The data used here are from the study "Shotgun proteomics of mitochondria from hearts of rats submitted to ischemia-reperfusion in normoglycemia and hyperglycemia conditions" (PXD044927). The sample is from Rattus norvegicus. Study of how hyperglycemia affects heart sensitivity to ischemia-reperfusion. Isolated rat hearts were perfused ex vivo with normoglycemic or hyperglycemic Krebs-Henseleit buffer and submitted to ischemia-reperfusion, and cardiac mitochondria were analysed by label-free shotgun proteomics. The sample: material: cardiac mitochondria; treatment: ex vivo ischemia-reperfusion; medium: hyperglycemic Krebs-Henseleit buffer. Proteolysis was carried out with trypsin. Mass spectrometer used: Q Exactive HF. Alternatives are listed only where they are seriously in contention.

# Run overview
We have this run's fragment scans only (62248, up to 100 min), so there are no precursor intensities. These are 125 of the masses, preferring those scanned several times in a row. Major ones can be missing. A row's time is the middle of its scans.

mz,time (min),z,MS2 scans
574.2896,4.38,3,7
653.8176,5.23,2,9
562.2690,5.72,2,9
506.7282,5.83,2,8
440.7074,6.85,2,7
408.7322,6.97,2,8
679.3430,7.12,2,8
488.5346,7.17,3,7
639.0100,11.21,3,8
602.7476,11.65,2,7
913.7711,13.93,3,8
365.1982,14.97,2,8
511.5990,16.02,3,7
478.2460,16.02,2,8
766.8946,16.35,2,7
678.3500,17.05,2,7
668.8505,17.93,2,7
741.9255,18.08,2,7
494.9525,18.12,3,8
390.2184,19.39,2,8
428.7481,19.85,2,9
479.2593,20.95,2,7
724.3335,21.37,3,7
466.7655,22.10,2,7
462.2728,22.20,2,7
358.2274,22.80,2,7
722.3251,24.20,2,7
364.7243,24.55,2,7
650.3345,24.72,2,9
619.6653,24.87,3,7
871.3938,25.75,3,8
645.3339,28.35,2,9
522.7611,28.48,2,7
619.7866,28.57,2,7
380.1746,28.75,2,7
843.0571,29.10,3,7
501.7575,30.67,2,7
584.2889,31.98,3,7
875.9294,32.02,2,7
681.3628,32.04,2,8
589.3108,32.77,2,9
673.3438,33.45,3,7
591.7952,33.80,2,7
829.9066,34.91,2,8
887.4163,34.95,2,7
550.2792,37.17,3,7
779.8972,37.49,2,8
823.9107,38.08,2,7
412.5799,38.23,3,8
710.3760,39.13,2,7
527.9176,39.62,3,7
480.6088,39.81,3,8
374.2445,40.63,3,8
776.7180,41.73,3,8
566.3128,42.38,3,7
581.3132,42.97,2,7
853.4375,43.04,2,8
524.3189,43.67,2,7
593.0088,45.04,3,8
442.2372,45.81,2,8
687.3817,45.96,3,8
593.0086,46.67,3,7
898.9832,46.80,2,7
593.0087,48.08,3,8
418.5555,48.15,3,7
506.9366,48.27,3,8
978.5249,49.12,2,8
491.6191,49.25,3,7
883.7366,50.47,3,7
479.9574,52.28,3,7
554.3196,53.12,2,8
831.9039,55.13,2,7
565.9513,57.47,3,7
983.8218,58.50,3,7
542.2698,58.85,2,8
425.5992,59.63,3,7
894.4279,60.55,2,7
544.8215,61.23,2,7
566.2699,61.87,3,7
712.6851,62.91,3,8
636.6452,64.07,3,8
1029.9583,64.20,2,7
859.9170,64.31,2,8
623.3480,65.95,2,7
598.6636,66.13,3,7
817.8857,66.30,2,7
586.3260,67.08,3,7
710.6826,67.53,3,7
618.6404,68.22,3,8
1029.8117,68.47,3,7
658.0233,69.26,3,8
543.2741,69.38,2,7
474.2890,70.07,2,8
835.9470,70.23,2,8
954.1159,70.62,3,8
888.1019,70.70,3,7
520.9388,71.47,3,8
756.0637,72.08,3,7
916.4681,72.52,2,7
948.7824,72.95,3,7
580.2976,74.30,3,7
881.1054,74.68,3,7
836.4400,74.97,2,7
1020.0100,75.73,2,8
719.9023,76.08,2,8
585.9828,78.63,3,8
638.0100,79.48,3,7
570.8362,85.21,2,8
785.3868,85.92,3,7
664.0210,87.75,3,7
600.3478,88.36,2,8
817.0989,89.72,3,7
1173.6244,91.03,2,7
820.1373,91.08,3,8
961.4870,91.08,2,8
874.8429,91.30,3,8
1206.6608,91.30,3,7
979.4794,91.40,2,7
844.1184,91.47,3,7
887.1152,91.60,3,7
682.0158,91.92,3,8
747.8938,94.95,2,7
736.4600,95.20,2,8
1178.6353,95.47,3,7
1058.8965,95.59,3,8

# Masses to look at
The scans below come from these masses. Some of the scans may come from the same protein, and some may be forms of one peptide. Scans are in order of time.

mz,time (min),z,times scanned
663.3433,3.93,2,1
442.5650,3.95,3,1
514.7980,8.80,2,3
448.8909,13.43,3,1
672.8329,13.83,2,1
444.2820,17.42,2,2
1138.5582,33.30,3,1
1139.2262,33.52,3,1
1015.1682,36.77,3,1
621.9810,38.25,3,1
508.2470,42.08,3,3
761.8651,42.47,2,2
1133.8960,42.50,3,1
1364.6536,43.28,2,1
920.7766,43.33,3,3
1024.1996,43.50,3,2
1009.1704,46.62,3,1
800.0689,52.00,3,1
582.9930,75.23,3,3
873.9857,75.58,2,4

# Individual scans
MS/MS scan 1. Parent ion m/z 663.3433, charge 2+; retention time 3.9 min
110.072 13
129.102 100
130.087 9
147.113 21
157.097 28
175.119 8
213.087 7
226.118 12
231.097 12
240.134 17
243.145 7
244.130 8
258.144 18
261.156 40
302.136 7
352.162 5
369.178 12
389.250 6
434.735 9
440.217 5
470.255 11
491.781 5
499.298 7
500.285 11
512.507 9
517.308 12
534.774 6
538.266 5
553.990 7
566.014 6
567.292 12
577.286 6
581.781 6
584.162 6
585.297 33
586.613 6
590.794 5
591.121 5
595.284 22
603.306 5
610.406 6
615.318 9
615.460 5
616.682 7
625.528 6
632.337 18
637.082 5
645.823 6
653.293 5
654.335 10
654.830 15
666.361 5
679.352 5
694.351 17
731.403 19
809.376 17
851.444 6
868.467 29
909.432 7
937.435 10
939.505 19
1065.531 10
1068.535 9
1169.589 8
Potential peptides:
#1 GVTEAHVDQKNK (99%)
Ion assignments: immonium H = 110.072 | a2 = 129.102 | y1-NH3 = 130.087 | y1 = 147.113 | b2 = 157.097 | TE-H2O internal = 213.087 | TE internal = 231.097 | b3-H2O = 240.134 | y2-H2O = 243.145 | y2-NH3 = 244.130 | b3 = 258.144 | y2 = 261.156 | TEA internal = 302.136 | HVD internal = 352.162 | b4-H2O = 369.178 | y3 = 389.250 | y7++ = 434.735 | b5-H2O = 440.217 | y8++ = 470.255 | y4-H2O = 499.298 | y4-NH3 = 500.285 | y4 = 517.308 | y9++ = 534.774 | b11-NH3++ = 581.781 | y10++ = 585.297 | b6 = 595.284 | y5 = 632.337 | p-H2O++ = 654.335 | p-NH3++ = 654.830 | b7 = 694.351 | y6 = 731.403 | b8 = 809.376 | y7-NH3 = 851.444 | y7 = 868.467 | b9 = 937.435 | y8 = 939.505 | b10 = 1065.531 | y9 = 1068.535 | y10 = 1169.589

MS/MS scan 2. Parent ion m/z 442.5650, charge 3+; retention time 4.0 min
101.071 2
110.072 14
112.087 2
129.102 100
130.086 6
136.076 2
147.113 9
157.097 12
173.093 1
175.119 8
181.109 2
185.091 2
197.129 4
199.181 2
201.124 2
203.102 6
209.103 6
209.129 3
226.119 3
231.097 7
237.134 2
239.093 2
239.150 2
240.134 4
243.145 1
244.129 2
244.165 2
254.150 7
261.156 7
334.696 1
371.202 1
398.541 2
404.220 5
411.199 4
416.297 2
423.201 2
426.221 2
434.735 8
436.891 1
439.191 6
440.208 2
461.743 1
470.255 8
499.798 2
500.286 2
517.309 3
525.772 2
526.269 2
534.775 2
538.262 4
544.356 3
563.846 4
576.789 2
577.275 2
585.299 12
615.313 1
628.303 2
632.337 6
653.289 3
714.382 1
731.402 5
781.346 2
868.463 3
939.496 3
Same neutral mass as scan 1, in a different charge state and at about the same time. Recurring here: that scan's y5, y6, y7, y7++, y8, y8++, y9++ and y10++.
Potential peptides:
#1 GVTEAHVDQKNK (99%)
Ion assignments: immonium Q = 101.071 | immonium H = 110.072 | a2 = 129.102 | y1-NH3 = 130.086 | y1 = 147.113 | b2 = 157.097 | AH-CO internal = 181.109 | VT internal = 201.124 | TE-CO internal = 203.102 | AH internal = 209.103 | TE internal = 231.097 | HV internal = 237.134 | b3-H2O = 240.134 | y2-H2O = 243.145 | y2-NH3 = 244.129 | y2 = 261.156 | QKN internal = 371.202 | AHVD internal = 423.201 | y7-NH3++ = 426.221 | y7++ = 434.735 | p-NH3+++ = 436.891 | TEAH internal = 439.191 | y8-NH3++ = 461.743 | y8++ = 470.255 | y4-NH3 = 500.286 | y4 = 517.309 | y9-H2O++ = 525.772 | y9-H2O++ M+1 = 526.269 | y9++ = 534.775 | y10-NH3++ = 576.789 | b6-H2O = 577.275 | y10++ = 585.299 | y5-NH3 = 615.313 | y5 = 632.337 | y6-NH3 = 714.382 | y6 = 731.402 | y7 = 868.463 | y8 = 939.496

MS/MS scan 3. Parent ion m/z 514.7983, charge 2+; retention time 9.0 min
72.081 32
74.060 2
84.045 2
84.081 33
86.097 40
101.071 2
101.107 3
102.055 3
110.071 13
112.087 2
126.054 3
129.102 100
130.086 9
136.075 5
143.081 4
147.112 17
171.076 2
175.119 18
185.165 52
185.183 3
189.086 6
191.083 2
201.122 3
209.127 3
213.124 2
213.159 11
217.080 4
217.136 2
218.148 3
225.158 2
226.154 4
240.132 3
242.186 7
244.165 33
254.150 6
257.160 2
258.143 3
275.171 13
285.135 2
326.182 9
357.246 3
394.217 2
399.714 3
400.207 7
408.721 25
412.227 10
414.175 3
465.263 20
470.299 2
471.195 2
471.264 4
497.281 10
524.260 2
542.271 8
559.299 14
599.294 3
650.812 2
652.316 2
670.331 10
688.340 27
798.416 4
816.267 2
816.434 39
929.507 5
Potential peptides:
#1 VLKEFHGAK (99%)
Ion assignments: immonium V = 72.081 | immonium E-H2O = 84.045 | immonium K-NH3 = 84.081 | immonium L/I = 86.097 | immonium K = 101.107 | immonium E = 102.055 | immonium H = 110.071 | y1-H2O = 129.102 | y1-NH3 = 130.086 | y1 = 147.112 | a2 = 185.165 | y2-NH3 = 201.122 | b2 = 213.159 | y2 = 218.148 | LK internal = 242.186 | y3-H2O = 257.160 | y3-NH3 = 258.143 | y3 = 275.171 | FH internal = 285.135 | y4-H2O = 394.217 | y7-H2O++ = 399.714 | y7-NH3++ = 400.207 | y7++ = 408.721 | y4 = 412.227 | EFH internal = 414.175 | y8++ = 465.263 | b4 = 470.299 | EFHG internal = 471.195 | y5-NH3 = 542.271 | y5 = 559.299 | y6-H2O = 670.331 | y6 = 688.340 | y7-H2O = 798.416 | y7 = 816.434

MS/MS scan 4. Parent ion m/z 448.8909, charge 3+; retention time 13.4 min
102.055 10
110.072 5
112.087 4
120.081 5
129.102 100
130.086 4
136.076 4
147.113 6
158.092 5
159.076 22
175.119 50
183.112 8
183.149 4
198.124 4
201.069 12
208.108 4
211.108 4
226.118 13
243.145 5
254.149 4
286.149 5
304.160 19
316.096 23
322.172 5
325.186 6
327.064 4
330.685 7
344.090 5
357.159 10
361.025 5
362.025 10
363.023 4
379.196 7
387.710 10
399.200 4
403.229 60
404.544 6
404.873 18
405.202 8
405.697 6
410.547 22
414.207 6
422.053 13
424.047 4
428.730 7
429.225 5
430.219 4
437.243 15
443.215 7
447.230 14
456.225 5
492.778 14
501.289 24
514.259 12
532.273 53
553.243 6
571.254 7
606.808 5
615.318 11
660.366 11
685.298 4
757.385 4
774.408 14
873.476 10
Potential peptides:
#1 DC[Nethylmaleimide]KVNKEVER (99%)
Ion assignments: immonium E = 102.055 | immonium R-NH3 = 112.087 | y1-NH3 = 158.092 | y1 = 175.119 | NK internal = 243.145 | y2-H2O = 286.149 | y2 = 304.160 | a2 = 316.096 | y5-NH3++ = 322.172 | y5++ = 330.685 | b2 = 344.090 | C[Nethylmaleimide]K internal = 357.159 | y6-NH3++ = 379.196 | y6++ = 387.710 | y3 = 403.229 | y9+++ = 410.547 | y7-NH3++ = 428.730 | y7++ = 437.243 | p-NH3+++ = 443.215 | C[Nethylmaleimide]KV internal = 456.225 | y8-NH3++ = 492.778 | y8++ = 501.289 | y4-H2O = 514.259 | y4 = 532.273 | b4-H2O = 553.243 | b4 = 571.254 | y9-NH3++ = 606.808 | y9++ = 615.318 | y5 = 660.366 | b5 = 685.298 | y6-NH3 = 757.385 | y6 = 774.408 | y7 = 873.476

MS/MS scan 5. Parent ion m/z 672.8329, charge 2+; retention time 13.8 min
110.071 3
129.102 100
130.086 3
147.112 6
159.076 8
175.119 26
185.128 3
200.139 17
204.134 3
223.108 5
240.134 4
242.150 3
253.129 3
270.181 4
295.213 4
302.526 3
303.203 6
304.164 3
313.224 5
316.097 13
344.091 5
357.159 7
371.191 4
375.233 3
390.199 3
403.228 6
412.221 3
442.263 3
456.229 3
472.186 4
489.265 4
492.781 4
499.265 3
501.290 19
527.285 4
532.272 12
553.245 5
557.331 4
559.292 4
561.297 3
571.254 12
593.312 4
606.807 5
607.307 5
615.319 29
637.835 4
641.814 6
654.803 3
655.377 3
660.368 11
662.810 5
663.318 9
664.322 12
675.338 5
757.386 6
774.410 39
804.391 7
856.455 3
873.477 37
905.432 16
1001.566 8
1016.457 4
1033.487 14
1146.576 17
The same neutral mass as scan 4, at another charge and at about the same time. Shared peaks include scan 4's y2, y3, y4, y5, y6, y7, y8++ and y9++.
Potential peptides:
#1 DC[Nethylmaleimide]KVNKEVER (99%)
Ion assignments: y1 = 175.119 | y2 = 304.164 | a2 = 316.097 | b2 = 344.091 | C[Nethylmaleimide]K internal = 357.159 | y3 = 403.228 | C[Nethylmaleimide]KV internal = 456.229 | b3 = 472.186 | y8-NH3++ = 492.781 | y8++ = 501.290 | y4 = 532.272 | b4-H2O = 553.245 | b4 = 571.254 | y9-NH3++ = 606.807 | y9-NH3++ M+1 = 607.307 | y9++ = 615.319 | y5 = 660.368 | p-NH3++ = 664.322 | y6-NH3 = 757.386 | y6 = 774.410 | y7-NH3 = 856.455 | y7 = 873.477 | y8 = 1001.566
Likely interfering peptide: AKLQTENGELSR [z=2] - b2 = 200.139 | b3 = 313.224 | y3 = 375.233 | y5 = 561.297 | y6 = 675.338 | y8 = 905.432 | y9 = 1033.487 | y10 = 1146.576

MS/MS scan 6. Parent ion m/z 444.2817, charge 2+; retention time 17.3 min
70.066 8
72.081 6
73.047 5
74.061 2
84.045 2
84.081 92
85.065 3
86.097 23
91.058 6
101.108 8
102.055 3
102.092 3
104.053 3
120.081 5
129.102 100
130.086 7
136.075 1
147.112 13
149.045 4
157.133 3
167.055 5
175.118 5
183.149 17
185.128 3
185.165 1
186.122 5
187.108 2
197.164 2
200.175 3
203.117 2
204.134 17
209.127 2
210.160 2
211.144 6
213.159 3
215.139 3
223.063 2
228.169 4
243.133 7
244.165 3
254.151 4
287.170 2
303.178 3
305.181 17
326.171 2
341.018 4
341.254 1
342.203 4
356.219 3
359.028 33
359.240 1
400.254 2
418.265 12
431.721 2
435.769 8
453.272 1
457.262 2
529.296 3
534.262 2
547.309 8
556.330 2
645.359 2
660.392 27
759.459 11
Potential peptides:
#1 KVLELTGK (99%)
Ion assignments: immonium V = 72.081 | immonium T = 74.061 | immonium E-H2O = 84.045 | immonium K-NH3 = 84.081 | immonium L/I = 86.097 | a1 = 101.108 | immonium E = 102.055 | y1-H2O = 129.102 | y1-NH3 = 130.086 | y1 = 147.112 | y2-H2O = 186.122 | y2-NH3 = 187.108 | a2 = 200.175 | y2 = 204.134 | b2-H2O = 210.160 | b2-NH3 = 211.144 | b2 = 228.169 | y3-H2O = 287.170 | y3 = 305.181 | b3 = 341.254 | VLE internal = 342.203 | LEL internal = 356.219 | y4-H2O = 400.254 | y4 = 418.265 | p-NH3++ = 435.769 | b4-NH3 = 453.272 | LELT internal = 457.262 | y5-H2O = 529.296 | y5 = 547.309 | y6 = 660.392 | y7 = 759.459

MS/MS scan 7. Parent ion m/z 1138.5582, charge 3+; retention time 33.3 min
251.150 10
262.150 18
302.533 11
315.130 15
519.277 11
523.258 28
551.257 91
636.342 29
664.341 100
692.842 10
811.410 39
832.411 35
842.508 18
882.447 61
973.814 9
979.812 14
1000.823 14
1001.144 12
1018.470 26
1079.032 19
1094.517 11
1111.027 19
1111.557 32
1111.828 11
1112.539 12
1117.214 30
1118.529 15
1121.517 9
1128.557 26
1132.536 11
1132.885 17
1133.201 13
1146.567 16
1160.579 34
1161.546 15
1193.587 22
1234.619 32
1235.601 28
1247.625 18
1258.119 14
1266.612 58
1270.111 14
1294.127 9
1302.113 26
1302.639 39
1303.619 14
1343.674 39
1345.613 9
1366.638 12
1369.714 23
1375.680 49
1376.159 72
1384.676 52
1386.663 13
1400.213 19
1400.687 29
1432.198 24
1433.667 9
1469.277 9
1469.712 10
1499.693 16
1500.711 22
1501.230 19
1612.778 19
Potential peptides:
#1 GGAEVHIFAPDVPQM[Oxidation]HVIDHTKGEPSEKESR (99%)
Ion assignments: HI internal = 251.150 | y2 = 262.150 | b4 = 315.130 | y4 = 519.277 | a6 = 523.258 | b6 = 551.257 | a7 = 636.342 | b7 = 664.341 | y12++ = 692.842 | b8 = 811.410 | y7 = 832.411 | b9 = 882.447 | y9 = 1018.470 | y19-CH4SO++ = 1079.032 | b11 = 1094.517 | y19++ = 1111.027 | p-CH4SO+++ = 1117.214 | y10-H2O = 1128.557 | p-H2O+++ = 1132.536 | p-NH3+++ = 1132.885 | y10 = 1146.567 | y20++ = 1160.579 | b12 = 1193.587 | y11 = 1247.625 | y22-NH3++ = 1258.119 | y22++ = 1266.612 | y23++ = 1302.113 | y24-H2O++ = 1366.638 | y24++ = 1375.680 | y12 = 1384.676 | b14-H2O = 1400.687 | y25++ = 1432.198 | y13 = 1499.693 | y26++ = 1500.711 | y14 = 1612.778

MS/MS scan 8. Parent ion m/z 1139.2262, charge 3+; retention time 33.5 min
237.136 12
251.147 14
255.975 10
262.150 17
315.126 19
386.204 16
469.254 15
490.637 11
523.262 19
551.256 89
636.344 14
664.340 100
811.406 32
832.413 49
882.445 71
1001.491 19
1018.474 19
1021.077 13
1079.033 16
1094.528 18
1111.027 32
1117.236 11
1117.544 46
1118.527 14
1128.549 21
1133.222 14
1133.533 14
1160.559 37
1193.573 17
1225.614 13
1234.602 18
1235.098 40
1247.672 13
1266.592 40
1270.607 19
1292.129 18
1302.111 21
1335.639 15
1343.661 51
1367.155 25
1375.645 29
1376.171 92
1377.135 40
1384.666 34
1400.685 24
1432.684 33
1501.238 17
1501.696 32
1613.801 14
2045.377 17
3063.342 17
Potential peptides:
#1 GGAEVHIFAPDVPQM[Oxidation]HVIDHTKGEPSEKESR with an M+2 precursor (90%)
Ion assignments: y4-H2O++ = 251.147 | y2 = 262.150 | b4 = 315.126 | HIFA internal = 469.254 | a6 = 523.262 | b6 = 551.256 | a7 = 636.344 | b7 = 664.340 | b8 = 811.406 | y7 = 832.413 | b9 = 882.445 | y9 = 1018.474 | y19-CH4SO++ = 1079.033 | b11 = 1094.528 | y19++ = 1111.027 | y10-H2O = 1128.549 | y20++ = 1160.559 | b12 = 1193.573 | y22-CH4SO++ = 1234.602 | y22-CH4SO++ M+1 = 1235.098 | y22++ = 1266.592 | y23++ = 1302.111 | y24-CH4SO++ = 1343.661 | y24-NH3++ = 1367.155 | y24++ = 1375.645 | y12 = 1384.666 | b14-H2O = 1400.685

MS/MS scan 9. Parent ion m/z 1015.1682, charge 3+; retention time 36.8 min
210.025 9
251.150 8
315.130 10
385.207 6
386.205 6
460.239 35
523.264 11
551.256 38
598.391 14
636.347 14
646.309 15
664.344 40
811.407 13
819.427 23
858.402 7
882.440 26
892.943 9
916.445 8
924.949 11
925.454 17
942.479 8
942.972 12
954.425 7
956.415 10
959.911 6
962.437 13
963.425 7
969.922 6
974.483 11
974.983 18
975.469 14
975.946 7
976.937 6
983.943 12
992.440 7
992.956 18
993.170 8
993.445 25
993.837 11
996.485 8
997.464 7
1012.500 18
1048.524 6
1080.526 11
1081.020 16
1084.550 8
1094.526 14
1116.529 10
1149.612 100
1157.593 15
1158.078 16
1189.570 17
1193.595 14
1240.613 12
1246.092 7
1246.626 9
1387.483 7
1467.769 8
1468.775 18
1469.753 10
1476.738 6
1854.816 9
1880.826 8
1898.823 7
Potential peptides:
#1 GGAEVHIFAPDVPQM[Oxidation]HVIDHTKGEPSEK with an M+2 precursor (90%)
Ion assignments: b4 = 315.130 | y4 = 460.239 | a6 = 523.264 | b6 = 551.256 | a7 = 636.347 | y6 = 646.309 | b7 = 664.344 | b8 = 811.407 | b9 = 882.440 | y16-CH4SO++ = 892.943 | y16-NH3++ = 916.445 | y16++ = 924.949 | y16++ M+1 = 925.454 | y17-CH4SO++ = 942.479 | y17++ = 974.483 | y17++ M+1 = 974.983 | p-CH4SO+++ = 993.170 | y9 = 1012.500 | y19-CH4SO++ = 1048.524 | y19++ = 1080.526 | y19++ M+1 = 1081.020 | b11 = 1094.526 | y21++ = 1189.570 | b12 = 1193.595 | y11 = 1240.613 | y13 = 1476.738

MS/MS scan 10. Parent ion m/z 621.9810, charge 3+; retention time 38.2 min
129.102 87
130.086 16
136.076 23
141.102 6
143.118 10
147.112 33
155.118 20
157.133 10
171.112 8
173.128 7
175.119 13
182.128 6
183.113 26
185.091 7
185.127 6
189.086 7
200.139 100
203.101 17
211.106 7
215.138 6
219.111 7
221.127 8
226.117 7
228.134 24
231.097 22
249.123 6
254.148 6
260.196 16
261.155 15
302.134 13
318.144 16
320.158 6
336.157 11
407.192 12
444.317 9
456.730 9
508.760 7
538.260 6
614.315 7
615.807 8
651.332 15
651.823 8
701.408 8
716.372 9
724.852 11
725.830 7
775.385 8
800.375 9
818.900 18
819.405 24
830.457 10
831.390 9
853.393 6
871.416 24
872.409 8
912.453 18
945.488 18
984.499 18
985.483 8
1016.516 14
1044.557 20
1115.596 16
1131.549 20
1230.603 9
Potential peptides:
#1 NLSTFAVDGKDC[Nethylmaleimide]KVNK (99%)
Ion assignments: y1-H2O = 129.102 | y1-NH3 = 130.086 | y1 = 147.112 | a2 = 200.139 | b2-NH3 = 211.106 | b2 = 228.134 | y2 = 261.155 | STF-H2O internal = 318.144 | TFA internal = 320.158 | STF internal = 336.157 | STFA internal = 407.192 | y8++ = 508.760 | y10++ = 615.807 | y11++ = 651.332 | y5 = 716.372 | y12++ = 724.852 | y13++ = 775.385 | y14++ = 818.900 | y14++ M+1 = 819.405 | y6 = 831.390 | y8 = 1016.516 | y9 = 1131.549 | y10 = 1230.603
Likely interfering peptide: KAVDEAADALLK [z=2] - y2 = 260.196 | y4 = 444.317 | b6 = 614.315 | b8 = 800.375 | y8 = 830.457 | b9 = 871.416 | y9 = 945.488 | b10 = 984.499 | y10 = 1044.557 | y11 = 1115.596

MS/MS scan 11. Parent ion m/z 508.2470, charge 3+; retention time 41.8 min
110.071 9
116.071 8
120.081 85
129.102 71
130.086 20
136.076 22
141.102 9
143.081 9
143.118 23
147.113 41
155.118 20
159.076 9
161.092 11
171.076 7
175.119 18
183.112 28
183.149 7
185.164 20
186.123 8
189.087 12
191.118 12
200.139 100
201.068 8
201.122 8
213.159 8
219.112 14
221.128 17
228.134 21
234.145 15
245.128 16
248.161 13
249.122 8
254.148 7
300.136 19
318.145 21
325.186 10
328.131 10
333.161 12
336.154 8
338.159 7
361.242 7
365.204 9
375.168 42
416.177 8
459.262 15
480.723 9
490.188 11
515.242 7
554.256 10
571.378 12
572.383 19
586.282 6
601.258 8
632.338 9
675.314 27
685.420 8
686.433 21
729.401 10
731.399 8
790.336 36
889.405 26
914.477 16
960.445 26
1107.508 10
Against scan 10, the neutral mass is about 341.20 Da lighter. The peaks in common include scan 10's b2 and y1. Moved by the same mass, divided by the ion's charge: scan 10's y5 to 375.168 (y2 here), y6 to 490.188 (y3 here), y8 to 675.314 (y5 here), y8++ to 338.159 (y5++ here), y9 to 790.336 (y6 here).
Potential peptides:
#1 NLSTFAVDGKDC[Nethylmaleimide]K (99%)
Ion assignments: immonium F = 120.081 | y1-H2O = 129.102 | y1-NH3 = 130.086 | y1 = 147.113 | ST-CO internal = 161.092 | ST-H2O internal = 171.076 | LS-H2O internal = 183.112 | GK internal = 186.123 | ST internal = 189.087 | FA-CO internal = 191.118 | a2 = 200.139 | LS internal = 201.122 | FA internal = 219.112 | TF-CO internal = 221.128 | b2 = 228.134 | TF internal = 249.122 | STF-H2O internal = 318.145 | STF internal = 336.154 | y5++ = 338.159 | y2 = 375.168 | DGKD internal = 416.177 | y8++ = 480.723 | y3 = 490.188 | y9++ = 554.256 | y4-NH3 = 601.258 | y5 = 675.314 | y6 = 790.336 | y7 = 889.405 | y8 = 960.445 | y9 = 1107.508

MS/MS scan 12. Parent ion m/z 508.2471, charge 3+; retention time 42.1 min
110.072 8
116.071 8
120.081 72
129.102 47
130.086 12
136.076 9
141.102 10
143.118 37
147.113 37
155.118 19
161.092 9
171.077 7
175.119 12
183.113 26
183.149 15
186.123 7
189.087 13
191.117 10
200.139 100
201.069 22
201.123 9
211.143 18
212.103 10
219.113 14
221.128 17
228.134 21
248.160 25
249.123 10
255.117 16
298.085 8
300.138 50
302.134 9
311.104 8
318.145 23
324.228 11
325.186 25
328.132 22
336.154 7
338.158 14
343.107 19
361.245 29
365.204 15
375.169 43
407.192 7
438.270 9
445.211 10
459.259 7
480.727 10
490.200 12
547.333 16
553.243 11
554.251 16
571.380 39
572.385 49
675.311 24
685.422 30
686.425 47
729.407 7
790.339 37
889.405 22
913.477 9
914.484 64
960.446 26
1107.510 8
Same precursor as scan 11 and at about the same time. Recurring here: scan 11's y3, y5, y5++, y6, y7, y8, y8++ and y9.
Potential peptides:
#1 NLSTFAVDGKDC[Nethylmaleimide]K (99%)
Ion assignments: immonium F = 120.081 | y1-H2O = 129.102 | y1-NH3 = 130.086 | y1 = 147.113 | a2 = 200.139 | b2 = 228.134 | STF-H2O internal = 318.145 | STF internal = 336.154 | y5++ = 338.158 | y2 = 375.169 | STFA internal = 407.192 | y7++ = 445.211 | y8++ = 480.727 | y3 = 490.200 | y5 = 675.311 | y6 = 790.339 | y7 = 889.405 | y8 = 960.446 | y9 = 1107.510
Likely interfering peptide: VC[Nethylmaleimide]NPIITK [z=2] - y2 = 248.160 | b2 = 328.132 | y3 = 361.245 | y5 = 571.380 | y6 = 685.422 | y7 = 913.477

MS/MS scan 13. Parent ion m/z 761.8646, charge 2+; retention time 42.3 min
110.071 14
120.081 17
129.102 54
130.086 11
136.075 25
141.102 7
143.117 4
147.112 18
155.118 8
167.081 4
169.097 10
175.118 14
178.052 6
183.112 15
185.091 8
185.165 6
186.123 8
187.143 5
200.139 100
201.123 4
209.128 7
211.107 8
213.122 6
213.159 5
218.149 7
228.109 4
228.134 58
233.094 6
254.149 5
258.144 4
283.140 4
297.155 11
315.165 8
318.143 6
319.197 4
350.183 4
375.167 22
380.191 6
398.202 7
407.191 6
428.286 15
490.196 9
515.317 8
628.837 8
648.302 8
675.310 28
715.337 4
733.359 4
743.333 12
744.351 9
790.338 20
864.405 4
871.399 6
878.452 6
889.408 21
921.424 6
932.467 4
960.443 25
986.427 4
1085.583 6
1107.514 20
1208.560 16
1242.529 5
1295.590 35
Same neutral mass as scan 11, in a different charge state. The peaks in common include scan 11's y1, y2, y3, y5, y6, y7, y8 and y9.
Potential peptides:
#1 NLSTFAVDGKDC[Nethylmaleimide]K (99%)
Ion assignments: immonium F = 120.081 | y1-H2O = 129.102 | y1-NH3 = 130.086 | y1 = 147.112 | LS-H2O internal = 183.112 | GK internal = 186.123 | a2 = 200.139 | LS internal = 201.123 | b2-NH3 = 211.107 | b2 = 228.134 | b3-H2O = 297.155 | b3 = 315.165 | y2 = 375.167 | b4-H2O = 398.202 | STFA internal = 407.191 | y3 = 490.196 | y11++ = 648.302 | y5 = 675.310 | y6 = 790.338 | y7-H2O = 871.399 | y7 = 889.408 | y8 = 960.443 | y9 = 1107.514 | y10 = 1208.560 | y11 = 1295.590

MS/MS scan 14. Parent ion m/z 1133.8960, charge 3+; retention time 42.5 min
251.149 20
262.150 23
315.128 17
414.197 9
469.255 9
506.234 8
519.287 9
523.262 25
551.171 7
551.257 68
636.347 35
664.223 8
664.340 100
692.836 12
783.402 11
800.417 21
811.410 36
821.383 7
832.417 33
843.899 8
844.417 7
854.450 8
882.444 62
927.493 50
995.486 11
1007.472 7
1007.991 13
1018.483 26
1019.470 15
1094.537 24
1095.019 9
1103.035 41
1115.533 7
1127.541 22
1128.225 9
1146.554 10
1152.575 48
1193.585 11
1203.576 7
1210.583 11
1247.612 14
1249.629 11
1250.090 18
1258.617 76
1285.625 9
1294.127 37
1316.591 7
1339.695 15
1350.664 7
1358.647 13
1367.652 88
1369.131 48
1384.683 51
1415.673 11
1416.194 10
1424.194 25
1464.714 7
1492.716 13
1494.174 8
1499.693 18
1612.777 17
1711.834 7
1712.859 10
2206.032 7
Potential peptides:
#1 GGAEVHIFAPDVPQMHVIDHTKGEPSEKESR with an M+2 precursor (99%)
Ion assignments: HI internal = 251.149 | y2 = 262.150 | b4 = 315.128 | b5 = 414.197 | HIFA internal = 469.255 | y4 = 519.287 | a6 = 523.262 | b6 = 551.257 | a7 = 636.347 | b7 = 664.340 | y12++ = 692.836 | b8 = 811.410 | y7 = 832.417 | b16++ = 843.899 | a9 = 854.450 | b9 = 882.444 | y9 = 1018.483 | b11 = 1094.537 | y19++ = 1103.035 | p-NH3+++ = 1127.541 | y10 = 1146.554 | y20++ = 1152.575 | b12 = 1193.585 | b23-NH3++ = 1210.583 | y11 = 1247.612 | y22-H2O++ = 1249.629 | y22-NH3++ = 1250.090 | y22++ = 1258.617 | y23-NH3++ = 1285.625 | y23++ = 1294.127 | y24-H2O++ = 1358.647 | y24++ = 1367.652 | y12 = 1384.683 | y25-NH3++ = 1415.673 | y25++ = 1424.194 | y26++ = 1492.716 | y13 = 1499.693 | y14 = 1612.777 | y15 = 1711.834

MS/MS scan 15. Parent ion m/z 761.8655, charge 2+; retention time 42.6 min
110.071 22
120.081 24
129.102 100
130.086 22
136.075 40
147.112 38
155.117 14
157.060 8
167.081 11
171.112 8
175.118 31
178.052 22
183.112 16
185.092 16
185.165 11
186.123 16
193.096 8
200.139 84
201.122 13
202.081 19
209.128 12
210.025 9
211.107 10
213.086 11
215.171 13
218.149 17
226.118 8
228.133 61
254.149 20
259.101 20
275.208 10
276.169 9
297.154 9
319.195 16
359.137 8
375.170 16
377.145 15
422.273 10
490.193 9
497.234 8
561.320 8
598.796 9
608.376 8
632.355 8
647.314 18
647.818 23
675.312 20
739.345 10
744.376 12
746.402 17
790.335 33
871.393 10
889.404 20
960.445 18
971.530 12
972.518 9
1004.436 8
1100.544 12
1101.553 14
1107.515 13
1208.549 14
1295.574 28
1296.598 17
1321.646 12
Same precursor as scan 13 and at about the same time. Shared peaks include scan 13's y3, y5, y6, y7, y8, y9, y10 and y11.
Potential peptides:
#1 NLSTFAVDGKDC[Nethylmaleimide]K (99%)
Ion assignments: immonium F = 120.081 | y1-H2O = 129.102 | y1-NH3 = 130.086 | y1 = 147.112 | a2 = 200.139 | b2-NH3 = 211.107 | b2 = 228.133 | b3-H2O = 297.154 | y2 = 375.170 | y3 = 490.193 | y5 = 675.312 | y6 = 790.335 | y7-H2O = 871.393 | y7 = 889.404 | y8 = 960.445 | y9 = 1107.515 | y10 = 1208.549 | y11 = 1295.574

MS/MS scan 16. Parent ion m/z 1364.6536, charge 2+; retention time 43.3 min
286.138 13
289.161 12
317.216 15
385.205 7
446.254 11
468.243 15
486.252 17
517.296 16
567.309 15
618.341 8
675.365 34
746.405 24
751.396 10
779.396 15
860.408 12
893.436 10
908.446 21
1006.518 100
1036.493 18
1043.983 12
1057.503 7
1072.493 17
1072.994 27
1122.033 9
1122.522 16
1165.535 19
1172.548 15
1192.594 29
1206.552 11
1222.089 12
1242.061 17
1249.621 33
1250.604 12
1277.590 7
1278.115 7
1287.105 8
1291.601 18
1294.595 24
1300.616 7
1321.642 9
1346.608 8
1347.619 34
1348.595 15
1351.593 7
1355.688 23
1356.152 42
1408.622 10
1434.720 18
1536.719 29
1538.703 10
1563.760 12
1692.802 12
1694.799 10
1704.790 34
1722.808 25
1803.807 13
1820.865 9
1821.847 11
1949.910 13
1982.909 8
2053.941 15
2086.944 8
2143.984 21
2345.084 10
Potential peptides:
#1 GVEVTVGHEQEEGGKWPYAGTAEAVK (90%)
Ion assignments: b3 = 286.138 | y3 = 317.216 | b4 = 385.205 | y4 = 446.254 | b5-H2O = 468.243 | b5 = 486.252 | y5 = 517.296 | b6-H2O = 567.309 | y6 = 618.341 | y7 = 675.365 | y8 = 746.405 | b8 = 779.396 | b9 = 908.446 | y10 = 1006.518 | b10 = 1036.493 | y19++ = 1043.983 | y20++ = 1072.493 | y20++ M+1 = 1072.994 | y21++ = 1122.033 | b11 = 1165.535 | y22++ = 1172.548 | y11 = 1192.594 | b23++ = 1206.552 | y23++ = 1222.089 | b24++ = 1242.061 | y24-H2O++ = 1277.590 | y24-NH3++ = 1278.115 | b25++ = 1291.601 | b12 = 1294.595 | b13 = 1351.593 | p-NH3++ = 1356.152 | b14 = 1408.622 | y14 = 1434.720 | b15 = 1536.719 | y15 = 1563.760 | y16 = 1692.802 | a16 = 1694.799 | b16-H2O = 1704.790 | b16 = 1722.808 | y17-NH3 = 1803.807 | y17 = 1820.865 | y18 = 1949.910 | b18 = 1982.909 | b19 = 2053.941 | y19 = 2086.944 | y20 = 2143.984

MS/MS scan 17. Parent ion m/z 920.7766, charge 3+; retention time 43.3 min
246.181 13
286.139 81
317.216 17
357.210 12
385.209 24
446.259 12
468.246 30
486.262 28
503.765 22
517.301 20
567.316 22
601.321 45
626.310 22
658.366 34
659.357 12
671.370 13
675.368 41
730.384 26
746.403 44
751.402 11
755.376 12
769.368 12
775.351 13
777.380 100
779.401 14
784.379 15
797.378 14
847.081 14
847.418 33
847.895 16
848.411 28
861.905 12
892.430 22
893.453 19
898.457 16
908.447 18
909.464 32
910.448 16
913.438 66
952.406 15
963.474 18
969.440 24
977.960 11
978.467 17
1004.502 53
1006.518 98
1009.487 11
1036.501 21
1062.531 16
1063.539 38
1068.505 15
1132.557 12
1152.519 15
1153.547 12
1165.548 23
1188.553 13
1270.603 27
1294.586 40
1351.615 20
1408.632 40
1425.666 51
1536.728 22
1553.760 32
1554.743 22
Relative to scan 16, the neutral mass is about 32.02 Da heavier. The peaks in common include that scan's b14, b15, y3, y4, y5, y7, y8 and y10. Shifted by that mass, divided by the ion's charge: scan 16's y22++ to 1188.553.
Potential peptides:
#1 GVEVTVGHEQEEGGKW[Dioxidation]PYAGTAEAVK (80%)
Ion assignments: y2 = 246.181 | b3 = 286.139 | y3 = 317.216 | a4 = 357.210 | b4 = 385.209 | y4 = 446.259 | b5-H2O = 468.246 | b5 = 486.262 | y10++ = 503.765 | y5 = 517.301 | b6-H2O = 567.316 | y6-NH3 = 601.321 | y7 = 675.368 | y8 = 746.403 | b8 = 779.401 | y9-NH3 = 892.430 | b9 = 908.447 | y9 = 909.464 | y10 = 1006.518 | b10 = 1036.501 | b11 = 1165.548 | y22++ = 1188.553 | b12 = 1294.586 | b13 = 1351.615 | b14 = 1408.632 | b15 = 1536.728

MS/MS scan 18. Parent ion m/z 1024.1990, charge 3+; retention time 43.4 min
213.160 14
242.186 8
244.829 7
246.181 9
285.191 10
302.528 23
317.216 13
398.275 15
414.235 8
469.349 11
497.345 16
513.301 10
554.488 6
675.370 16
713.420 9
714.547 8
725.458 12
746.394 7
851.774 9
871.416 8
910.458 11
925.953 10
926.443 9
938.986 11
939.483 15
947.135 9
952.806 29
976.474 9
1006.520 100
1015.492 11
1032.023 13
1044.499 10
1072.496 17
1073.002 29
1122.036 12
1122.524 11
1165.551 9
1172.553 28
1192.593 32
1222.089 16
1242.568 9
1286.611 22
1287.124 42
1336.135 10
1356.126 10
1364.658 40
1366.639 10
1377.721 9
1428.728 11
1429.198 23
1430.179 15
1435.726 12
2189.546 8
Potential peptides:
#1 VIKGVEVTVGHEQEEGGKWPYAGTAEAVK with an M+2 precursor (99%)
Ion assignments: b2 = 213.160 | IK internal = 242.186 | y2 = 246.181 | KGV internal = 285.191 | y3 = 317.216 | b4 = 398.275 | KGVE internal = 414.235 | a5 = 469.349 | b5 = 497.345 | y7 = 675.370 | b7 = 725.458 | y8 = 746.394 | b18++ = 938.986 | b18++ M+1 = 939.483 | y27+++ = 952.806 | y10 = 1006.520 | b19++ = 1032.023 | y20++ = 1072.496 | y20++ M+1 = 1073.002 | y21++ = 1122.036 | y22++ = 1172.553 | y11 = 1192.593 | y23++ = 1222.089 | y24++ = 1286.611 | y24++ M+1 = 1287.124 | y25++ = 1336.135 | y26-NH3++ = 1356.126 | y26++ = 1364.658 | y13 = 1377.721 | y27++ = 1428.728

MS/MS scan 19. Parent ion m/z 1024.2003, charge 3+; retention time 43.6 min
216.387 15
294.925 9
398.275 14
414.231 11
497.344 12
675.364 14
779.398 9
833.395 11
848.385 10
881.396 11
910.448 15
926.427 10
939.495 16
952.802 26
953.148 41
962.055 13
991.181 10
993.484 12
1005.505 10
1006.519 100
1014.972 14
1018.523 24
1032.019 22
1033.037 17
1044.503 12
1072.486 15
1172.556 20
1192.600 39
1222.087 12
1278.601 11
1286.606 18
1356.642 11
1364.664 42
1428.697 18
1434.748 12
Potential peptides:
#1 VIKGVEVTVGHEQEEGGKWPYAGTAEAVK with an M+2 precursor (90%)
Ion assignments: b4 = 398.275 | KGVE internal = 414.231 | b5 = 497.344 | y7 = 675.364 | y27+++ = 952.802 | y10 = 1006.519 | b19++ = 1032.019 | y20++ = 1072.486 | y22++ = 1172.556 | y11 = 1192.600 | y23++ = 1222.087 | y24++ = 1286.606 | y26++ = 1364.664 | y27++ = 1428.697 | y14 = 1434.748

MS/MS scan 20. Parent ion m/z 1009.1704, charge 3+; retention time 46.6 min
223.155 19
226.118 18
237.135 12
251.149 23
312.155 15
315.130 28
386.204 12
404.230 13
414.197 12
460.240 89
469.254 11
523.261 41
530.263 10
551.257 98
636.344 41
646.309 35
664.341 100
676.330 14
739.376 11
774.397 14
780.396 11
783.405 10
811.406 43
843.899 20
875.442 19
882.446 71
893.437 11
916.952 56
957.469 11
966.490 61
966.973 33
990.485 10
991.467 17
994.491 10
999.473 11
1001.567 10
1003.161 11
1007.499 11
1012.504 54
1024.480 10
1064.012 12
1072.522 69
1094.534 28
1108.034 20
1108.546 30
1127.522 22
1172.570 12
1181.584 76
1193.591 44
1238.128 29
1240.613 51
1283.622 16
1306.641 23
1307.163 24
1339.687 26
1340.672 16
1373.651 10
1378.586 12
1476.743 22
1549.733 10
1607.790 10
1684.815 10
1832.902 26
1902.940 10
Compared with scan 7, this peptide measures about 388.16 Da lighter. Recurring here: that scan's b4, b6, b7, b8, b9, b11 and b12. Moved by the same mass, divided by the ion's charge: that scan's y19++ to 916.952 (y16++ here), y20++ to 966.490 (y17++ here), y22++ to 1072.522 (y19++ here), y23++ to 1108.034 (y20++ here), y24++ to 1181.584 (y21++ here).
Potential peptides:
#1 GGAEVHIFAPDVPQMHVIDHTKGEPSEK (99%)
Ion assignments: HI-CO internal = 223.155 | PQ internal = 226.118 | VH internal = 237.135 | HI internal = 251.149 | PDV internal = 312.155 | b4 = 315.130 | a5 = 386.204 | b5 = 414.197 | y4 = 460.240 | HIFA internal = 469.254 | a6 = 523.261 | b6 = 551.257 | a7 = 636.344 | y6 = 646.309 | b7 = 664.341 | y7 = 774.397 | b8 = 811.406 | b16++ = 843.899 | y8 = 875.442 | b9 = 882.446 | b17++ = 893.437 | y16++ = 916.952 | y17-H2O++ = 957.469 | y17++ = 966.490 | y9-H2O = 994.491 | p-H2O+++ = 1003.161 | b19++ = 1007.499 | y9 = 1012.504 | y19-NH3++ = 1064.012 | y19++ = 1072.522 | b11 = 1094.534 | y20++ = 1108.034 | y10 = 1127.522 | y21-H2O++ = 1172.570 | y21++ = 1181.584 | b12 = 1193.591 | y22++ = 1238.128 | y11 = 1240.613 | b24++ = 1283.622 | y23++ = 1306.641 | y12 = 1339.687 | y13 = 1476.743 | b15 = 1549.733 | y14 = 1607.790 | y16 = 1832.902

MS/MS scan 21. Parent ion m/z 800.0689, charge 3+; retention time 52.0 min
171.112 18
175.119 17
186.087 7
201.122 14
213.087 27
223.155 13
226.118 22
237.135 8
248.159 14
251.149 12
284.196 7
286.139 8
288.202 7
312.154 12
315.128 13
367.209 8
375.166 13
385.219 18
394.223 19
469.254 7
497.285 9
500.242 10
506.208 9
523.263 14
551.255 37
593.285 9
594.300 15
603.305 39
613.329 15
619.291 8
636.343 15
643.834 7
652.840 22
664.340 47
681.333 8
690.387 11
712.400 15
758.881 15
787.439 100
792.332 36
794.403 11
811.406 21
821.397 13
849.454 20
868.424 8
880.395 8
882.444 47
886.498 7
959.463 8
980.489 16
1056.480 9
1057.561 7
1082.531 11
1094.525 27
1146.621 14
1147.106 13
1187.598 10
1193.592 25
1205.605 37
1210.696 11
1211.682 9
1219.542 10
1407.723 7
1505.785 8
Against scan 20, the neutral mass is about 627.30 Da lighter. The peaks in common include scan 20's b4, b6, b7, b8, b9, b11 and b12. Shifted by that mass, divided by the ion's charge: scan 20's y13 to 849.454 (y7 here), y14 to 980.489 (y8 here), y16 to 1205.605 (y10 here), y16++ to 603.305 (y10++ here), y17++ to 652.840 (y11++ here).
Potential peptides:
#1 GGAEVHIFAPDVPQMHVIDHTK (99%)
Ion assignments: b3 = 186.087 | PD internal = 213.087 | HI-CO internal = 223.155 | PQ internal = 226.118 | VH internal = 237.135 | y2 = 248.159 | HI internal = 251.149 | PDV internal = 312.154 | b4 = 315.128 | y3-H2O = 367.209 | y3 = 385.219 | HIFA internal = 469.254 | VHIF internal = 497.285 | y4 = 500.242 | a6 = 523.263 | b6 = 551.255 | PQMHV internal = 593.285 | y10-H2O++ = 594.300 | y10++ = 603.305 | y5 = 613.329 | a7 = 636.343 | y11-H2O++ = 643.834 | y11++ = 652.840 | b7 = 664.340 | y6 = 712.400 | y13++ = 758.881 | y14++ = 794.403 | b8 = 811.406 | y7 = 849.454 | b9 = 882.444 | y8 = 980.489 | b11 = 1094.525 | y10-H2O = 1187.598 | b12 = 1193.592 | y10 = 1205.605

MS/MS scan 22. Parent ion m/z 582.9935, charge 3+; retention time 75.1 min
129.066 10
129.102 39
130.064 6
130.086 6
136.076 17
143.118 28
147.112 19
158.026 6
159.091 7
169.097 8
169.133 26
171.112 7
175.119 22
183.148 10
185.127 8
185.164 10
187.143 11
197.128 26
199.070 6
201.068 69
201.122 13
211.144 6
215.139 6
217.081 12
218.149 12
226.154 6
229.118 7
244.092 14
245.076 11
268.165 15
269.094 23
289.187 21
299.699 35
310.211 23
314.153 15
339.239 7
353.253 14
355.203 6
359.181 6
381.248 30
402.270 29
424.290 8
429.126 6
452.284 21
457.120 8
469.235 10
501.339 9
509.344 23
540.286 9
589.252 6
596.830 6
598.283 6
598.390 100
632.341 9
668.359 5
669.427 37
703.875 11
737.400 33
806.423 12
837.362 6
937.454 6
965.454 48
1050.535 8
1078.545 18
Potential peptides:
#1 KPIGLC[Nethylmaleimide]C[Nethylmaleimide]IAPVLAAK (99%)
Ion assignments: y1-H2O = 129.102 | y1-NH3 = 130.086 | y1 = 147.112 | y2-NH3 = 201.122 | y2 = 218.149 | b2 = 226.154 | PIG internal = 268.165 | y3 = 289.187 | y6++ = 299.699 | PVL internal = 310.211 | b3 = 339.239 | PIGL internal = 381.248 | y4 = 402.270 | PVLAA internal = 452.284 | y5 = 501.339 | b5 = 509.344 | y6 = 598.390 | y7 = 669.427 | b6 = 737.400 | PIGLC[Nethylmaleimide]C[Nethylmaleimide] internal = 837.362 | a7 = 937.454 | b7 = 965.454 | b8 = 1078.545

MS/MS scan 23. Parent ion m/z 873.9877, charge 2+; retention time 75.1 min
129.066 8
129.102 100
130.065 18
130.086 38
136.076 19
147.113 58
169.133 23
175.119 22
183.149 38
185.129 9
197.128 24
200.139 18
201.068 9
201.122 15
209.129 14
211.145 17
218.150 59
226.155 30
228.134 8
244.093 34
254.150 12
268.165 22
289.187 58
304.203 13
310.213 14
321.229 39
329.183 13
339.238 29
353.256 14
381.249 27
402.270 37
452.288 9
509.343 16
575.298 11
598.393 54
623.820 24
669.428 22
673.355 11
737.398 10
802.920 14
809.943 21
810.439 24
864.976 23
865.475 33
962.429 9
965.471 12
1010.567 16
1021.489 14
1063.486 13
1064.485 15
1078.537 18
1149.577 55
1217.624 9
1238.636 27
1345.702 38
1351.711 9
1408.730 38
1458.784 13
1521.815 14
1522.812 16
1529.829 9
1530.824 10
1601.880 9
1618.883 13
Same neutral mass as scan 22, in a different charge state and at about the same time. The peaks in common include scan 22's b6, b8, y1, y2, y3, y4, y6 and y7.
Potential peptides:
#1 KPIGLC[Nethylmaleimide]C[Nethylmaleimide]IAPVLAAK (99%)
Ion assignments: y1-H2O = 129.102 | y1-NH3 = 130.086 | y1 = 147.113 | PV-CO internal = 169.133 | PI-CO internal = 183.149 | IA internal = 185.129 | PV internal = 197.128 | y2-H2O = 200.139 | y2-NH3 = 201.122 | b2-NH3 = 209.129 | PI internal = 211.145 | y2 = 218.150 | b2 = 226.155 | PIG internal = 268.165 | y3 = 289.187 | PVL internal = 310.213 | b3-H2O = 321.229 | b3 = 339.238 | PIGL internal = 381.249 | y4 = 402.270 | PVLAA internal = 452.288 | b5 = 509.343 | b9++ = 575.298 | y6 = 598.393 | b10++ = 623.820 | y7 = 669.428 | b11++ = 673.355 | b6 = 737.398 | y14++ = 809.943 | y14++ M+1 = 810.439 | p-H2O++ = 864.976 | p-NH3++ = 865.475 | y9 = 1010.567 | b8 = 1078.537 | b9 = 1149.577 | y10 = 1238.636 | b11 = 1345.702 | y11 = 1351.711 | y12 = 1408.730 | b12 = 1458.784 | y13 = 1521.815 | y13 M+1 = 1522.812 | b13 = 1529.829 | b13 M+1 = 1530.824 | y14 = 1618.883

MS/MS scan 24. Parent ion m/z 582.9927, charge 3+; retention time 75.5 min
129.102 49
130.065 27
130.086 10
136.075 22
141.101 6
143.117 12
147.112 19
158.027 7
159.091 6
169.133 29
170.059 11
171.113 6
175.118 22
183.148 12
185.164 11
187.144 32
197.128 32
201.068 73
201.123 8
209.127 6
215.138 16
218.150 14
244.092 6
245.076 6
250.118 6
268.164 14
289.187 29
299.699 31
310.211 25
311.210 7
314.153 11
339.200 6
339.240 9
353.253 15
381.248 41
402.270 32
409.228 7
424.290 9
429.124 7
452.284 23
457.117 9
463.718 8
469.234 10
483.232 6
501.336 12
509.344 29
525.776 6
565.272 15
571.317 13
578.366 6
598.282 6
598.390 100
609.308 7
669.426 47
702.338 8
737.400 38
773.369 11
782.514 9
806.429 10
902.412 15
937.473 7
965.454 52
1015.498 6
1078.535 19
Same precursor as scan 22 and at about the same time. Shared peaks include that scan's y1, y2, y3, y4, y5, y6, y6++ and y7.
Potential peptides:
#1 KPIGLC[Nethylmaleimide]C[Nethylmaleimide]IAPVLAAK (99%)
Ion assignments: y1-H2O = 129.102 | y1-NH3 = 130.086 | IG-CO internal = 143.117 | y1 = 147.112 | PV-CO internal = 169.133 | IG internal = 171.113 | PV internal = 197.128 | y2-NH3 = 201.123 | b2-NH3 = 209.127 | y2 = 218.150 | PIG internal = 268.164 | y3 = 289.187 | y6++ = 299.699 | PVL internal = 310.211 | b3 = 339.240 | PIGL internal = 381.248 | y4 = 402.270 | C[Nethylmaleimide]C[Nethylmaleimide]-CO internal = 429.124 | PVLAA internal = 452.284 | C[Nethylmaleimide]C[Nethylmaleimide] internal = 457.117 | b7++ = 483.232 | y5 = 501.336 | b5 = 509.344 | y6 = 598.390 | PIGLC[Nethylmaleimide] internal = 609.308 | y7 = 669.426 | b6 = 737.400 | y8 = 782.514 | b7 = 965.454 | b8 = 1078.535

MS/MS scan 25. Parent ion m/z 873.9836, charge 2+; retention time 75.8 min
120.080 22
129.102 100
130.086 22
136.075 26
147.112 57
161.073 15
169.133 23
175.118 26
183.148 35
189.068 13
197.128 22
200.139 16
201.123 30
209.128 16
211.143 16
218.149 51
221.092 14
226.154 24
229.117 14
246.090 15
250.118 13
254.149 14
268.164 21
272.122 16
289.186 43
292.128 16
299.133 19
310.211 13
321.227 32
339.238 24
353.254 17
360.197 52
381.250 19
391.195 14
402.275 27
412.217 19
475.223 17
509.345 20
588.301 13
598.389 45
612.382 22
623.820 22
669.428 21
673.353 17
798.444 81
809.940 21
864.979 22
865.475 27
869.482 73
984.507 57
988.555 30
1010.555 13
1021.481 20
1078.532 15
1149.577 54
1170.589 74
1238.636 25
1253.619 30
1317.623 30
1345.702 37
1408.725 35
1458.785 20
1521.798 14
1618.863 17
The same neutral mass as scan 24, in a different charge state and at about the same time. Shared peaks include scan 24's b5, b8, y1, y2, y3, y4, y6 and y7.
Potential peptides:
#1 KPIGLC[Nethylmaleimide]C[Nethylmaleimide]IAPVLAAK (99%)
Ion assignments: y1-H2O = 129.102 | y1-NH3 = 130.086 | y1 = 147.112 | PV-CO internal = 169.133 | PI-CO internal = 183.148 | PV internal = 197.128 | y2-H2O = 200.139 | y2-NH3 = 201.123 | b2-NH3 = 209.128 | PI internal = 211.143 | y2 = 218.149 | b2 = 226.154 | PIG internal = 268.164 | y3 = 289.186 | PVL internal = 310.211 | b3-H2O = 321.227 | b3 = 339.238 | PIGL internal = 381.250 | y4 = 402.275 | b5 = 509.345 | y6 = 598.389 | b10++ = 623.820 | y7 = 669.428 | b11++ = 673.353 | y14++ = 809.940 | p-H2O++ = 864.979 | p-NH3++ = 865.475 | y9 = 1010.555 | b8 = 1078.532 | b9 = 1149.577 | y10 = 1238.636 | b11 = 1345.702 | y12 = 1408.725 | b12 = 1458.785 | y13 = 1521.798 | y14 = 1618.863
Likely interfering peptide: GSATLM[Oxidation]WDAPLLDGGAR [z=2] - y1 = 175.118 | y4 = 360.197 | y5 = 475.223 | y8 = 798.444 | y9 = 869.482 | y10 = 984.507 | y11 = 1170.589 | y12 = 1317.623

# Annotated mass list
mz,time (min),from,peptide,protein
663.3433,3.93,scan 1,GVTEAHVDQKNK,"ES1 protein homolog, mitochondrial (P56571)"
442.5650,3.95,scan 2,GVTEAHVDQKNK,"ES1 protein homolog, mitochondrial (P56571)"
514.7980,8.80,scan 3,VLKEFHGAK,"ES1 protein homolog, mitochondrial (P56571)"
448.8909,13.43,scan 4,DC[Nethylmaleimide]KVNKEVER,"ES1 protein homolog, mitochondrial (P56571)"
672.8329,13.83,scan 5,DC[Nethylmaleimide]KVNKEVER,"ES1 protein homolog, mitochondrial (P56571)"
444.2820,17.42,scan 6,KVLELTGK,"ES1 protein homolog, mitochondrial (P56571)"
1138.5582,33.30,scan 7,GGAEVHIFAPDVPQM[Oxidation]HVIDHTKGEPSEKESR,"ES1 protein homolog, mitochondrial (P56571)"
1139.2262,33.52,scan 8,GGAEVHIFAPDVPQM[Oxidation]HVIDHTKGEPSEKESR with an M+2 precursor,"ES1 protein homolog, mitochondrial (P56571)"
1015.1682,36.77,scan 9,GGAEVHIFAPDVPQM[Oxidation]HVIDHTKGEPSEK with an M+2 precursor,"ES1 protein homolog, mitochondrial (P56571)"
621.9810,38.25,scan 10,NLSTFAVDGKDC[Nethylmaleimide]KVNK,"ES1 protein homolog, mitochondrial (P56571)"
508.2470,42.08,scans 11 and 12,NLSTFAVDGKDC[Nethylmaleimide]K,"ES1 protein homolog, mitochondrial (P56571)"
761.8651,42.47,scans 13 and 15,NLSTFAVDGKDC[Nethylmaleimide]K,"ES1 protein homolog, mitochondrial (P56571)"
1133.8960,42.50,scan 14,GGAEVHIFAPDVPQMHVIDHTKGEPSEKESR with an M+2 precursor,"ES1 protein homolog, mitochondrial (P56571)"
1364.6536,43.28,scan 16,GVEVTVGHEQEEGGKWPYAGTAEAVK,"ES1 protein homolog, mitochondrial (P56571)"
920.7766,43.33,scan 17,GVEVTVGHEQEEGGKW[Dioxidation]PYAGTAEAVK (uncertain),"ES1 protein homolog, mitochondrial (P56571), if the peptide is right"
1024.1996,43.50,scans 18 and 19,VIKGVEVTVGHEQEEGGKWPYAGTAEAVK with an M+2 precursor,"ES1 protein homolog, mitochondrial (P56571)"
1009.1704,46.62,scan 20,GGAEVHIFAPDVPQMHVIDHTKGEPSEK,"ES1 protein homolog, mitochondrial (P56571)"
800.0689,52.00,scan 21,GGAEVHIFAPDVPQMHVIDHTK,"ES1 protein homolog, mitochondrial (P56571)"
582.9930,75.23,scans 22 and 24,KPIGLC[Nethylmaleimide]C[Nethylmaleimide]IAPVLAAK,"ES1 protein homolog, mitochondrial (P56571)"
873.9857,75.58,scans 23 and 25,KPIGLC[Nethylmaleimide]C[Nethylmaleimide]IAPVLAAK,"ES1 protein homolog, mitochondrial (P56571)"

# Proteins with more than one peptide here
- Scans 1, 2, 3, 4, 5, 6, 7, 8, 9, 10, 11, 12, 13, 14, 15, 16, 18, 19, 20, 21, 22, 23, 24 and 25: 12 peptides of ES1 protein homolog, mitochondrial (P56571). These scans cover residues 71-101, 140-212, 222-233 and 259-266 of its 266 residues. Scan 17 may belong here too.